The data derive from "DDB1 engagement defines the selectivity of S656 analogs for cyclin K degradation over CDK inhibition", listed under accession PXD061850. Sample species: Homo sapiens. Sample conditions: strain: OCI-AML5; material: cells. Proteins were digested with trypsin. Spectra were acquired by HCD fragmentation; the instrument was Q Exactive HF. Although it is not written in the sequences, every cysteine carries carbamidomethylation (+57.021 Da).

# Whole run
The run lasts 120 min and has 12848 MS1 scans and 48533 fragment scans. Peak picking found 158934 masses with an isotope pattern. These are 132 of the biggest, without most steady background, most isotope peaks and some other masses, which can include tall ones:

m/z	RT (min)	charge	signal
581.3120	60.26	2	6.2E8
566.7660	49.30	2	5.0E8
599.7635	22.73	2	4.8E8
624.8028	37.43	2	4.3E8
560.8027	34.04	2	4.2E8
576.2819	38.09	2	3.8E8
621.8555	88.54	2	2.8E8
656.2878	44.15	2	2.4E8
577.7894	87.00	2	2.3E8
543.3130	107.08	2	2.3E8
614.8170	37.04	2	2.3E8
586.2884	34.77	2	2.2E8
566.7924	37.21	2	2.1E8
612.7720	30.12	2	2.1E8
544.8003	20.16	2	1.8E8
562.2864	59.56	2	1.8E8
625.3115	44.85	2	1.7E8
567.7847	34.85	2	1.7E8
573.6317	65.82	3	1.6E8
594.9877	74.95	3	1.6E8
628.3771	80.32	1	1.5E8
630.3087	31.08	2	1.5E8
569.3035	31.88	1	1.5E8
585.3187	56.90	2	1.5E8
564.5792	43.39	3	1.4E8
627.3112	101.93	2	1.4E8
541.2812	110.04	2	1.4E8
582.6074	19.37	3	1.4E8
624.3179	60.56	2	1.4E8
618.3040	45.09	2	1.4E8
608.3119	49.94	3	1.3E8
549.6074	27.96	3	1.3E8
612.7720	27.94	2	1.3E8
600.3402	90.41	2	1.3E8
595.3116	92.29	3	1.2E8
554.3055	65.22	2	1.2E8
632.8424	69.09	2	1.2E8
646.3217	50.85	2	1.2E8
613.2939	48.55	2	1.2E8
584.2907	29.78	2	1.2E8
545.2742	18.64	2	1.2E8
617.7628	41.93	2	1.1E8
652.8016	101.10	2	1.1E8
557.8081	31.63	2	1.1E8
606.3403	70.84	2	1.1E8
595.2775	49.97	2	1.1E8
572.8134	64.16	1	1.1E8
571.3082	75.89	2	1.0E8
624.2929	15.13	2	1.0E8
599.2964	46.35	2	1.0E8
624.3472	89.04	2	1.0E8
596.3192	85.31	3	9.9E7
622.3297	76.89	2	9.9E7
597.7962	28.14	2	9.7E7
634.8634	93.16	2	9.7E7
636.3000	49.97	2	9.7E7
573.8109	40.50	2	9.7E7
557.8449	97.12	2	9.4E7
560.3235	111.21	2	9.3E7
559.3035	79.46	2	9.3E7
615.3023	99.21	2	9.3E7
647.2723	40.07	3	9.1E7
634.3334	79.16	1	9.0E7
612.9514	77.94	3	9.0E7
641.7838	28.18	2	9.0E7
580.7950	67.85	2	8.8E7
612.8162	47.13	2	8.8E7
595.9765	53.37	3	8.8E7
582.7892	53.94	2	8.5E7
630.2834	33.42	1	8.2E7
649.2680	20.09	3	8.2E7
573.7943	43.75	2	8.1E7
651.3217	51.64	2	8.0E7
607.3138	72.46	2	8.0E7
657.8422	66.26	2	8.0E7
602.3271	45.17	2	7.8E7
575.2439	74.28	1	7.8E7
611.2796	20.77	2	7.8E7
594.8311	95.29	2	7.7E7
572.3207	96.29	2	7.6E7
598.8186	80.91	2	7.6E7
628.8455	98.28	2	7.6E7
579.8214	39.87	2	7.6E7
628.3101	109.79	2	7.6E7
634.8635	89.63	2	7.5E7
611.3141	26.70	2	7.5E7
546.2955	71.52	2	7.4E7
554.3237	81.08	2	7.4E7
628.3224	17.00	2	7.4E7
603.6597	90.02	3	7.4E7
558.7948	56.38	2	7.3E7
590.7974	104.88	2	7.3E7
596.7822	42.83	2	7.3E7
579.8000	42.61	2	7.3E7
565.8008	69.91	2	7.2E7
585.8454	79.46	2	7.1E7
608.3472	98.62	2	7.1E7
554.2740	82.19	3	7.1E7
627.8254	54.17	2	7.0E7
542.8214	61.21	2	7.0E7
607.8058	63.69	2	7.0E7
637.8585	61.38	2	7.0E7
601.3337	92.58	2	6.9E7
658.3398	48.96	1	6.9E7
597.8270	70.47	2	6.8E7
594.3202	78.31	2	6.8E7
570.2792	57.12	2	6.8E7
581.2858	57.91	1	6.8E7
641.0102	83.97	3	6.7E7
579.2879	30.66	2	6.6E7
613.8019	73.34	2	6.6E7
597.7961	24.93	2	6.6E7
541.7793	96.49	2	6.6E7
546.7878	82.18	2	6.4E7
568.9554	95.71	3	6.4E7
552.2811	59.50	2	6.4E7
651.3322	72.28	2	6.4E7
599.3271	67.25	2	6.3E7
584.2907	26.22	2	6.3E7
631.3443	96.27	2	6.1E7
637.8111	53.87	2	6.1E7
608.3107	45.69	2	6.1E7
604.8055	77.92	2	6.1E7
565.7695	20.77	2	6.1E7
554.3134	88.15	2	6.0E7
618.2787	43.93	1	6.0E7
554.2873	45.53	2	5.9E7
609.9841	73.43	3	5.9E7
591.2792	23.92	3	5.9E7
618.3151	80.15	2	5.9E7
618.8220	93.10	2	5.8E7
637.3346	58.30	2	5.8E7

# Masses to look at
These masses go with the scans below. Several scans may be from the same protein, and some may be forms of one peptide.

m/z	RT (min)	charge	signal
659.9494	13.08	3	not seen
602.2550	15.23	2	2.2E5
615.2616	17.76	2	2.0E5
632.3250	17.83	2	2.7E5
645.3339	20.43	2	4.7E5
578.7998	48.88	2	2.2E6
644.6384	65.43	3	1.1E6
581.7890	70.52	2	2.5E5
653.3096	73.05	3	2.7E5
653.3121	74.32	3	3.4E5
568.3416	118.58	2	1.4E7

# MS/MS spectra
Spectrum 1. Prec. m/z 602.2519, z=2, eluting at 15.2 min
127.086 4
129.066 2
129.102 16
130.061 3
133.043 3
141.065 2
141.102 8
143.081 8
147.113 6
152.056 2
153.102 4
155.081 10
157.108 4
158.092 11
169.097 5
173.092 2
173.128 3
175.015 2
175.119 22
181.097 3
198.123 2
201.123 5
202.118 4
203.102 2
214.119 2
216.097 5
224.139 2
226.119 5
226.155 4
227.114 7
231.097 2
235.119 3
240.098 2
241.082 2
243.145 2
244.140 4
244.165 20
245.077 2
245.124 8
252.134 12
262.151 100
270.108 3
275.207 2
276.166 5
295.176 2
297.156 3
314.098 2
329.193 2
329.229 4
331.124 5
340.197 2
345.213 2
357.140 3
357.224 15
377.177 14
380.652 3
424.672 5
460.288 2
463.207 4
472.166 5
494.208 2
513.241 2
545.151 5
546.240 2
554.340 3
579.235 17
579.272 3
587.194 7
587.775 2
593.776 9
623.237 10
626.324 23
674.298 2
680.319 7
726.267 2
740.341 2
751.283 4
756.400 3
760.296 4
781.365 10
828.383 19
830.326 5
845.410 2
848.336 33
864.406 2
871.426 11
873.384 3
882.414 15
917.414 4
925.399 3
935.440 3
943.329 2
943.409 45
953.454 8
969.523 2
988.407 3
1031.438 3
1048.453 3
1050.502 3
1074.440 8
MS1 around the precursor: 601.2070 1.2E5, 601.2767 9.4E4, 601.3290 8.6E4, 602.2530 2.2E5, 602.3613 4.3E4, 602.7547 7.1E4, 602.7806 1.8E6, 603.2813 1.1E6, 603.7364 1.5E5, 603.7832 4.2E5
Best match: SQDLHCGACR [very likely, 90%]
Peak assignments:
C(cam) immonium: 133.043
y1-H2O: 157.108
y1-NH3: 158.092
y1: 175.119
b2: 216.097
b3-NH3: 314.098
b3: 331.124
y6^2: 380.652
y4: 463.207
y5: 623.237
y6: 760.296
y7: 873.384
y8: 988.407
Probably co-isolated: ISRPGDSDDSR [z=2] - b2 201.123, y2 262.151, b3 357.224, y3 377.177, y5 579.235, b6 626.324, y7 751.283, b8 828.383, y8 848.336, b9 943.409

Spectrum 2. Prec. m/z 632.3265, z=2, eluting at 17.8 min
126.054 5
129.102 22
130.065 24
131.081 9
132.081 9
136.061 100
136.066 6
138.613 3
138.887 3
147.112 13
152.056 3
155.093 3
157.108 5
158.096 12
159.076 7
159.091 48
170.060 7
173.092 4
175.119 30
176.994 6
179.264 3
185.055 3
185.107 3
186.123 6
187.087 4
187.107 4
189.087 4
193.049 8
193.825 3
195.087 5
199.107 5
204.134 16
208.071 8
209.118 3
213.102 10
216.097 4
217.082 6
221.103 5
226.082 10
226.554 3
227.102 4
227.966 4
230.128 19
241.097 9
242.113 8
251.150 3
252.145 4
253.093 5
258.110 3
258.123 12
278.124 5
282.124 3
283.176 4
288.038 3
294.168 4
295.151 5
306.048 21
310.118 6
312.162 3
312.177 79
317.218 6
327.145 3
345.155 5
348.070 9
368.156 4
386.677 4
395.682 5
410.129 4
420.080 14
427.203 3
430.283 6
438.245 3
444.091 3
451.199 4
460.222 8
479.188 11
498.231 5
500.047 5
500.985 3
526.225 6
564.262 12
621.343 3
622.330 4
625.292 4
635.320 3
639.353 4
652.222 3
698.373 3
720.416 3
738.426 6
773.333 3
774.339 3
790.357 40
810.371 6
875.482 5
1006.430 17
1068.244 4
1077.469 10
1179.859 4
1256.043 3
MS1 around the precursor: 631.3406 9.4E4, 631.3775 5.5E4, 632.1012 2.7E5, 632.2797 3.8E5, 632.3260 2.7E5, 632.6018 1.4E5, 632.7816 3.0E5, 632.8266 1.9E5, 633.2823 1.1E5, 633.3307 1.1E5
Best match: SATEHVQGHLGK [very likely, 90%]
Peak assignments:
y1-H2O: 129.102
a2: 131.081
y1: 147.112
b2: 159.076
y2-H2O: 186.123
y2-NH3: 187.107
y2: 204.134
b3-H2O: 242.113
y3: 317.218
y8^2: 438.245
a5: 498.231
b5: 526.225
y6-NH3: 622.330
b6: 625.292
y6: 639.353
y7: 738.426
b8: 810.371
y8: 875.482
Probably co-isolated: WASEPEHDHR [z=2] - y1 175.119, b2 258.123, y2 312.177, b3 345.155, y3 427.203, y4 564.262, y6 790.357, y8 1006.430, y9 1077.469

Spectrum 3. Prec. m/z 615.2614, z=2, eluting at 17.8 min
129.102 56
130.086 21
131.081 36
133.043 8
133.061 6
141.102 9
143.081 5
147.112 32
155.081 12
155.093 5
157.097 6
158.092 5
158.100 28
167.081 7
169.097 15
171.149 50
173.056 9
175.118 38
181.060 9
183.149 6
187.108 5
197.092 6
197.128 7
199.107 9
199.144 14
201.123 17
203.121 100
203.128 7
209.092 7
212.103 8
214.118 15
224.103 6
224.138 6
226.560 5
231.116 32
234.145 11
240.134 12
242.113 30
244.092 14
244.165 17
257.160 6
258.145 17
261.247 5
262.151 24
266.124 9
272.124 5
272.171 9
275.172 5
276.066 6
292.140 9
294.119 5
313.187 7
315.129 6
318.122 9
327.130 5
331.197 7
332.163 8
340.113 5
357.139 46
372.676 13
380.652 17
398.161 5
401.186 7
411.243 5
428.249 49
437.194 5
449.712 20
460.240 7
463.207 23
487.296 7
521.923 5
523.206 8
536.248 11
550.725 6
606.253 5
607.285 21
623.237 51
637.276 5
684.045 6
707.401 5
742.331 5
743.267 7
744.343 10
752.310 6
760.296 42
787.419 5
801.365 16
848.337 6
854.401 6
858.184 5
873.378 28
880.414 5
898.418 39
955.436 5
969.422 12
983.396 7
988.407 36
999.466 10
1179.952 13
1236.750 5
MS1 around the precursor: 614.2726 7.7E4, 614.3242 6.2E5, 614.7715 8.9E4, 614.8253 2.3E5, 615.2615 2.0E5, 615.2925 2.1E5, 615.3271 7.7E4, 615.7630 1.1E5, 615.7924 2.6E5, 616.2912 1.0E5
Compared with scan 1, the neutral mass is about 26.02 Da heavier. The peaks in common include that scan's y1, y4, y5, y6, y6^2, y7 and y8. Moved by the same mass: scan 1's b2 to 242.113, b3 to 357.139.
Best match: [Delta:H(2)C(2)]-SQDLHCGACR [very likely, 90%]
Peak assignments:
C(cam) immonium: 133.043
y1-NH3: 158.092
y1: 175.118
a2: 214.118
b2-H2O: 224.103
b2: 242.113
y2-NH3: 318.122
b3-NH3: 340.113
b3: 357.139
y6^2: 380.652
y7^2: 437.194
y4: 463.207
precursor-H2O^2: 606.253
b5: 607.285
y5: 623.237
y6-NH3: 743.267
y6: 760.296
y7: 873.378
y8: 988.407

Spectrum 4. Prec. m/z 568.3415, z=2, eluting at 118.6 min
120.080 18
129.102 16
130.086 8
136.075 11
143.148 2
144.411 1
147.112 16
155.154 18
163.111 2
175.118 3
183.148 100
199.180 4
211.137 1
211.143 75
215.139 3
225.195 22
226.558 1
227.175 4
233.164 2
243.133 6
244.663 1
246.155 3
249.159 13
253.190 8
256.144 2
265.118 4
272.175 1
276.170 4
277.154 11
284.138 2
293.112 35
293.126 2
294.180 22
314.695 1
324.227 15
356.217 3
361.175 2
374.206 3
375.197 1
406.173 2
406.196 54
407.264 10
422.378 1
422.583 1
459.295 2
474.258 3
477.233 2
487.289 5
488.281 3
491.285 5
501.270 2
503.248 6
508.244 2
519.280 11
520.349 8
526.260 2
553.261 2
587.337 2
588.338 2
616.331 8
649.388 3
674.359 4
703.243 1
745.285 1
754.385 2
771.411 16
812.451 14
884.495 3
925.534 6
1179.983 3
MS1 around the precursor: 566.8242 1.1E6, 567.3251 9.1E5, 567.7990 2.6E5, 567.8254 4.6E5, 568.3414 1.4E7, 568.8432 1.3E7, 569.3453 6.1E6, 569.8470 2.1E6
Best match: [Delta:H(2)C(2)]-IAIYELLFK [very likely, 90%]
Peak assignments:
F immonium: 120.080
y1-H2O: 129.102
y1-NH3: 130.086
Y immonium: 136.075
y1: 147.112
a2: 183.148
internal LL-CO: 199.180
b2: 211.143
internal EL-CO: 215.139
internal LL: 227.175
internal EL: 243.133
internal YE-CO: 265.118
y2-H2O: 276.170
y2-NH3: 277.154
internal YE: 293.112
y2: 294.180
b3: 324.227
internal ELL: 356.217
internal IYE: 406.196
y3: 407.264
a4: 459.295
internal AIYE: 477.233
b4: 487.289
internal IYEL: 519.280
y4: 520.349
a5: 588.338
b5: 616.331
y5: 649.388
y6: 812.451
y7: 925.534

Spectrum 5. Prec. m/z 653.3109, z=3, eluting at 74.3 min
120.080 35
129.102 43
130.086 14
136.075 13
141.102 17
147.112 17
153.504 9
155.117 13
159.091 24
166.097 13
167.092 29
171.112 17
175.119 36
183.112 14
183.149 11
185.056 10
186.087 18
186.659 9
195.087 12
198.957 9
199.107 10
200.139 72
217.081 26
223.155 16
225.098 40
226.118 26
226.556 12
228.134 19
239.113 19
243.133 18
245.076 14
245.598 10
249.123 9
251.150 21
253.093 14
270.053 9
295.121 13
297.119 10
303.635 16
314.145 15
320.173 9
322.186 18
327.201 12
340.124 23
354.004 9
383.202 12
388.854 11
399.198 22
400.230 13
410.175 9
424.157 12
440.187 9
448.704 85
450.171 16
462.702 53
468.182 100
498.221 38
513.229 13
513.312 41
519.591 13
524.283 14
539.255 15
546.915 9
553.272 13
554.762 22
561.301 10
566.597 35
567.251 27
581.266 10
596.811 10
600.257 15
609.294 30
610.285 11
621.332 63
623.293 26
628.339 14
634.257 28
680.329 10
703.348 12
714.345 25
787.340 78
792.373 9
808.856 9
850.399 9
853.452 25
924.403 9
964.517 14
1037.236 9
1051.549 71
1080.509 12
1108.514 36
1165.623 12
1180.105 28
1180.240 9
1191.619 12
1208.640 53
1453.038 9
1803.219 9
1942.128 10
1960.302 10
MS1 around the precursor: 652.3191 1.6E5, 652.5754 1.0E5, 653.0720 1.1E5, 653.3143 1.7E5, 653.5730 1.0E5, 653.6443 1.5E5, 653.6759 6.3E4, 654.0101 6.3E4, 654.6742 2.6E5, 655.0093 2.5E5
Best match: [Delta:H(2)C(2)]-RTDLCDHALHISHDEL [likely, 70%]
Peak assignments:
y2-H2O: 243.133
b3: 399.198
b7^2: 462.702
b8^2: 498.221
y4: 513.229
b9^2: 554.762
y5: 600.257
b10^2: 623.293
b12-H2O^2: 714.345
b6: 787.340
y7: 850.399
b7: 924.403
b9: 1108.514

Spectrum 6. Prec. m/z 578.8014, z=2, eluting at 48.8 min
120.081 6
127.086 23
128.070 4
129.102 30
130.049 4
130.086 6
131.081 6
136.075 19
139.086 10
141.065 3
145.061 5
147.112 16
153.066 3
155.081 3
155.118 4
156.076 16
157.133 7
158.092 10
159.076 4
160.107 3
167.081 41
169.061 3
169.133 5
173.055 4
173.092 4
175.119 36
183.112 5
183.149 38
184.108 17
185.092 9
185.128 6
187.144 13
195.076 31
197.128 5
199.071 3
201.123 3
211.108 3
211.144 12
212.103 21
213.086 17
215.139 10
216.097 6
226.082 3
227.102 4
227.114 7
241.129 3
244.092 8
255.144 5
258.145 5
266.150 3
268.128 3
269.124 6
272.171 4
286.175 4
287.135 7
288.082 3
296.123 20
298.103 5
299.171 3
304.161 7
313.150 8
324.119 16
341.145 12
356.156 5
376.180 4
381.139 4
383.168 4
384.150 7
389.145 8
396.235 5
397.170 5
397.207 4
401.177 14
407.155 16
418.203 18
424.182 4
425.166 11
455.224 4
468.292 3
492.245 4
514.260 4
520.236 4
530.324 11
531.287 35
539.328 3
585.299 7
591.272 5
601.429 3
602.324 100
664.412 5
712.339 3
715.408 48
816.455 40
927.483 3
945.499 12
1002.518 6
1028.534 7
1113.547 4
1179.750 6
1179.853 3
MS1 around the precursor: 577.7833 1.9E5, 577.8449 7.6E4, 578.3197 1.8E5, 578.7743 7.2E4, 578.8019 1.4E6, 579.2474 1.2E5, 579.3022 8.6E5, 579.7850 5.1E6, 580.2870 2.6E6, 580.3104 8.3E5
Best match: [Delta:H(2)C(2)]-QGETLALNER [very likely, 90%]
Peak assignments:
a1: 127.086
b1: 155.081
internal LA-CO: 157.133
y1-NH3: 158.092
y1: 175.119
a2: 184.108
internal LA: 185.128
internal TL-CO: 187.144
b2-NH3: 195.076
internal TL-H2O: 197.128
b2: 212.103
internal TL: 215.139
internal NE-CO: 216.097
internal NE-H2O: 226.082
internal NE: 244.092
internal TLA: 286.175
y2-NH3: 287.135
internal ALN: 299.171
y2: 304.161
a3: 313.150
b3-NH3: 324.119
b3: 341.145
y3-NH3: 401.177
y3: 418.203
b4-H2O: 424.182
b4-NH3: 425.166
y4-NH3: 514.260
y4: 531.287
y5-NH3: 585.299
y5: 602.324
y6: 715.408
y7: 816.455
y8-H2O: 927.483
y8: 945.499
y9: 1002.518

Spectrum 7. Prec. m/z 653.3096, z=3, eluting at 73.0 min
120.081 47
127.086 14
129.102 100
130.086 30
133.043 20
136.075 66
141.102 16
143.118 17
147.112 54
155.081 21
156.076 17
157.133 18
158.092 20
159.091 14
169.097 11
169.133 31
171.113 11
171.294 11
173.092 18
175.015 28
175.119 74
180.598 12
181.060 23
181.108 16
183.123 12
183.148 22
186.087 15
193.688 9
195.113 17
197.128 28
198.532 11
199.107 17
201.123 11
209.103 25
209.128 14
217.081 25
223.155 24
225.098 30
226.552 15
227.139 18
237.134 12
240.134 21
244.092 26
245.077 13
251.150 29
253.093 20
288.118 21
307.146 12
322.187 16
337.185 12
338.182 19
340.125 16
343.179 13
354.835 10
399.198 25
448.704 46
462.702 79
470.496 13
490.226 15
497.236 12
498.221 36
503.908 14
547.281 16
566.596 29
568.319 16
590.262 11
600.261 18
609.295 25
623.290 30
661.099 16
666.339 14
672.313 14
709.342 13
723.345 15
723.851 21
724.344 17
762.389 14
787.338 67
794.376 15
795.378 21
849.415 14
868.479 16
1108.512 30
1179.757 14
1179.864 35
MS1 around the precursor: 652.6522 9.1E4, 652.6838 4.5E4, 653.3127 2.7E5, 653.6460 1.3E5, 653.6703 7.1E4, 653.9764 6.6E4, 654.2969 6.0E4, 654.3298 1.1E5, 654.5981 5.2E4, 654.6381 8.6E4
Best match: [Delta:H(2)C(2)]-RTDLCDHALHISHDEL [very likely, 85%]
Peak assignments:
C(cam) immonium: 133.043
b1: 183.123
b3: 399.198
b7^2: 462.702
b8^2: 498.221
y5: 600.261
b10^2: 623.290
b5: 672.313
b12^2: 723.345
b12^2+i: 723.851
b6: 787.338
b9: 1108.512

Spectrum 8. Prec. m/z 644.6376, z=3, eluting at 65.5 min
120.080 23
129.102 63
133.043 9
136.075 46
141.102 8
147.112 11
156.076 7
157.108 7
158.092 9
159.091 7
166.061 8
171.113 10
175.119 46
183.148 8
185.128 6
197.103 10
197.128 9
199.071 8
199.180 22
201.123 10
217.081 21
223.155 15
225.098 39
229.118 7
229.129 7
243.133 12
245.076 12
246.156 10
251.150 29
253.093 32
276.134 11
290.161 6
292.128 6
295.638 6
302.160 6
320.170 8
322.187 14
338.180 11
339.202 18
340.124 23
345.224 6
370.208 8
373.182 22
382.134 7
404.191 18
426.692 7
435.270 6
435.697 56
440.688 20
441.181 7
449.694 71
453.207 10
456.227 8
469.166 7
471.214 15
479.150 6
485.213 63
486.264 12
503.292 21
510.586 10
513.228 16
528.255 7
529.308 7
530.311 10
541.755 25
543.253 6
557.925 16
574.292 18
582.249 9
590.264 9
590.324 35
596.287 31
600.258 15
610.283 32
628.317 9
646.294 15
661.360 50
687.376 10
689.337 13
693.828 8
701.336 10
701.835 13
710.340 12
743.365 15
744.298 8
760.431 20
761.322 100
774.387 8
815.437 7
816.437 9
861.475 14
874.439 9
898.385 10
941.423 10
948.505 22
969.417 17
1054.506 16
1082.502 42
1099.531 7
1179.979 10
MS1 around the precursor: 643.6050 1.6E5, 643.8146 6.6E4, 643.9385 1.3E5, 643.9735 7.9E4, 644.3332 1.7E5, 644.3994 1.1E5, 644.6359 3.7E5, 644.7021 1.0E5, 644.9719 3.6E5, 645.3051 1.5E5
Relative to scan 7, the neutral mass is about 26.02 Da lighter. Shared peaks include that scan's y5. Shifted by that mass, divided by the ion's charge: scan 7's b3 to 373.182, b5 to 646.294, b6 to 761.322, b7^2 to 449.694, b8^2 to 485.213.
Best match: RTDLCDHALHISHDEL [near certain, 99%]
Peak assignments:
C(cam) immonium: 133.043
y2-H2O: 243.133
internal HIS-H2O: 320.170
internal HAL: 322.187
internal HIS: 338.180
internal SHD: 340.124
b3: 373.182
internal HDE: 382.134
internal ALHI: 435.270
b7-H2O^2: 440.688
b7-NH3^2: 441.181
b7^2: 449.694
internal ISHD: 453.207
internal SHDE: 469.166
b8^2: 485.213
b4: 486.264
y4: 513.228
b9^2: 541.755
y5-H2O: 582.249
y5: 600.258
b10^2: 610.283
b5: 646.294
b12-H2O^2: 701.336
b12-NH3^2: 701.835
b12^2: 710.340
b6-NH3: 744.298
b6: 761.322
b7: 898.385
a8: 941.423
b8: 969.417
a9: 1054.506
b9: 1082.502
Probably co-isolated: IIKPLQYQSTVASGTVAR [z=3] - y1 175.119, y2 246.156, y3 345.224, y5 503.292, y6 590.324, y7 661.360, y8 760.431, y9 861.475, y10 948.505

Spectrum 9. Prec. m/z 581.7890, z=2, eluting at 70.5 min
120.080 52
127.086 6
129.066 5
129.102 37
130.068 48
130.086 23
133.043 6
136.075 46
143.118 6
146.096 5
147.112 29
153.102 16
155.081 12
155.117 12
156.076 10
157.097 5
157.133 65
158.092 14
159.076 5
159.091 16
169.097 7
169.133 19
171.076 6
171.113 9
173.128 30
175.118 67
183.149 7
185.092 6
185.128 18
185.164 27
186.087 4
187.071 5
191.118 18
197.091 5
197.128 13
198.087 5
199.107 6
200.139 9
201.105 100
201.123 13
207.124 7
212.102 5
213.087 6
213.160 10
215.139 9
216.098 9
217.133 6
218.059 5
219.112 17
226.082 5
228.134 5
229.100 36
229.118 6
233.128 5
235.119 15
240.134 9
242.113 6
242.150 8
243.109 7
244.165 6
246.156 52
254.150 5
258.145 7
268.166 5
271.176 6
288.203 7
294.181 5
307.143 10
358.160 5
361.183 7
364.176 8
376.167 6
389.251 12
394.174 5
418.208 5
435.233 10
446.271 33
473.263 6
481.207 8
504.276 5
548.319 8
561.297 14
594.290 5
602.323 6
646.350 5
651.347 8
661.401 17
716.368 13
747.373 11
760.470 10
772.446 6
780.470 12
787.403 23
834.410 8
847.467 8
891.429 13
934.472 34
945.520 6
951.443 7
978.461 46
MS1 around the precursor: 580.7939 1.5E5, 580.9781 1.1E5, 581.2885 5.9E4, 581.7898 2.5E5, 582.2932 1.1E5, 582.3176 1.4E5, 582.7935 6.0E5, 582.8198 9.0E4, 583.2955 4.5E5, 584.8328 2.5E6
Best match: [Delta:H(2)C(2)]-AMFANQLDAR [likely, 75%]
Peak assignments:
F immonium: 120.080
y1-NH3: 158.092
y1: 175.118
a2: 201.105
b2: 229.100
y2: 246.156
b3-H2O: 358.160
y3: 361.183
b3: 376.167
y5: 602.323
y6: 716.368
y7: 787.403
y8: 934.472

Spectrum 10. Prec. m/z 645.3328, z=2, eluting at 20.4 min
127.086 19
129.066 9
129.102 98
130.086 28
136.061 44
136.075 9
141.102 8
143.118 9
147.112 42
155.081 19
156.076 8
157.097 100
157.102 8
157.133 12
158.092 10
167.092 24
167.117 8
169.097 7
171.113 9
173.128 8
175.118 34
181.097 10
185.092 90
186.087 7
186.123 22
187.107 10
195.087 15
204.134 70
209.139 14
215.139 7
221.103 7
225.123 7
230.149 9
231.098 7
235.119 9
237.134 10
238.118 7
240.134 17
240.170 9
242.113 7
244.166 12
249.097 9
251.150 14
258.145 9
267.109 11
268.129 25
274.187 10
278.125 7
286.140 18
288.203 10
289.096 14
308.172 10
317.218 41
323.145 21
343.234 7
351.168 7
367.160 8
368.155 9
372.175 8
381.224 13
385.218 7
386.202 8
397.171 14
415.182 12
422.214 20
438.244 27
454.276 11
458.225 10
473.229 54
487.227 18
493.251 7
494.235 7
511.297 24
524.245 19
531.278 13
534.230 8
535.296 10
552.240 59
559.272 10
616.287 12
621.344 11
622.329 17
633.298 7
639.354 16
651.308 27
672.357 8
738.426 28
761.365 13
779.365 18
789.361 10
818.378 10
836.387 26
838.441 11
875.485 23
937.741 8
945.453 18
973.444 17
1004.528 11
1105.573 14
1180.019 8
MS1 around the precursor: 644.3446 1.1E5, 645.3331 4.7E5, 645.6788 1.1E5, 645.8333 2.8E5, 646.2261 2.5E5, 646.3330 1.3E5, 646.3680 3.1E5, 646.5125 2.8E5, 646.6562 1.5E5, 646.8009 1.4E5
Against scan 2, this peptide measures about 26.01 Da heavier. Shared peaks include that scan's y1, y2, y3, y6, y7, y8 and y8^2. Moved by the same mass: that scan's b2 to 185.092, b5 to 552.240, b6 to 651.308, b8 to 836.387.
Best match: [Delta:H(2)C(2)]-SATEHVQGHLGK [very likely, 90%]
Peak assignments:
y1-H2O: 129.102
y1-NH3: 130.086
internal LG-CO: 143.118
y1: 147.112
a2: 157.097
internal QG-CO: 158.092
internal GH-CO: 167.092
internal LG: 171.113
b2: 185.092
internal QG: 186.087
y2-H2O: 186.123
y2-NH3: 187.107
internal GH: 195.087
y2: 204.134
internal HV-CO: 209.139
internal TE: 231.098
internal HV: 237.134
internal EH-H2O: 249.097
internal HL: 251.150
a3: 258.145
internal EH: 267.109
b3-H2O: 268.129
b3: 286.140
internal GHL: 308.172
y3: 317.218
internal QGH: 323.145
internal TEH: 368.155
b4-H2O: 397.171
b4: 415.182
internal HVQG: 422.214
y8^2: 438.244
y4: 454.276
b9^2: 487.227
internal EHVQ: 494.235
y5: 511.297
a5: 524.245
b5-H2O: 534.230
b5: 552.240
y6-NH3: 622.329
b6-H2O: 633.298
y6: 639.354
b6: 651.308
y7: 738.426
b7: 779.365
b8-H2O: 818.378
b8: 836.387
y8: 875.485
a9: 945.453
b9: 973.444
y9: 1004.528
y10: 1105.573

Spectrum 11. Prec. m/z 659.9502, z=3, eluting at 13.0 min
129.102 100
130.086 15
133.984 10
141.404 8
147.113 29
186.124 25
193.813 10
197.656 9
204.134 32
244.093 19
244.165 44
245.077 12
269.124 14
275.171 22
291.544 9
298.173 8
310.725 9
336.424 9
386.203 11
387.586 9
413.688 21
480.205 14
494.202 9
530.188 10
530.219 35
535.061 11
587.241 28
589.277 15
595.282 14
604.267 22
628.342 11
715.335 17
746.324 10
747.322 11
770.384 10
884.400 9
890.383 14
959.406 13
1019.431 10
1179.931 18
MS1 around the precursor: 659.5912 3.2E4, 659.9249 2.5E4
Best match: EREDGKEDEGGNEEEAGK [very likely, 90%]
Peak assignments:
y1-H2O: 129.102
y1-NH3: 130.086
y1: 147.113
y2-H2O: 186.124
y2: 204.134
internal EGG: 244.093
b2-NH3: 269.124
y3: 275.171
y4-H2O: 386.203
b7-H2O^2: 413.688
b8^2: 480.205
b4: 530.219
b5: 587.241
b6: 715.335
y9: 890.383
b8: 959.406
y10: 1019.431

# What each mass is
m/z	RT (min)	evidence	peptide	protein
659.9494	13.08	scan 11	EREDGKEDEGGNEEEAGK	HMGN5
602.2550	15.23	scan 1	SQDLHCGACR	CNPY2
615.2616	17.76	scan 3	[Delta:H(2)C(2)]-SQDLHCGACR	CNPY2
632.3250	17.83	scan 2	SATEHVQGHLGK	GRK2
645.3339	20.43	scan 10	[Delta:H(2)C(2)]-SATEHVQGHLGK	GRK2
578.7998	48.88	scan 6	[Delta:H(2)C(2)]-QGETLALNER	GRK2 (or a close relative)
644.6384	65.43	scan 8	RTDLCDHALHISHDEL	CNPY2
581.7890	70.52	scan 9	[Delta:H(2)C(2)]-AMFANQLDAR (uncertain)	FANCI, if the peptide is right
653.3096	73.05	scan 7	[Delta:H(2)C(2)]-RTDLCDHALHISHDEL	CNPY2
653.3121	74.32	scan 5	[Delta:H(2)C(2)]-RTDLCDHALHISHDEL (uncertain)	CNPY2, if the peptide is right
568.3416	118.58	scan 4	[Delta:H(2)C(2)]-IAIYELLFK	RPS10

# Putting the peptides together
- Scans 1, 3, 7 and 8: 2 peptides of Protein canopy homolog 2 (CNPY2, Q9Y2B0). These scans cover residues 23-32 and 167-182 of its 182 residues. Scan 5 may belong here too.
- Scans 2, 6 and 10: 2 peptides of Beta-adrenergic receptor kinase 1 (GRK2, P25098). These scans cover residues 127-138 and 231-240 of its 689 residues. 1 of the peptides could also come from a close relative.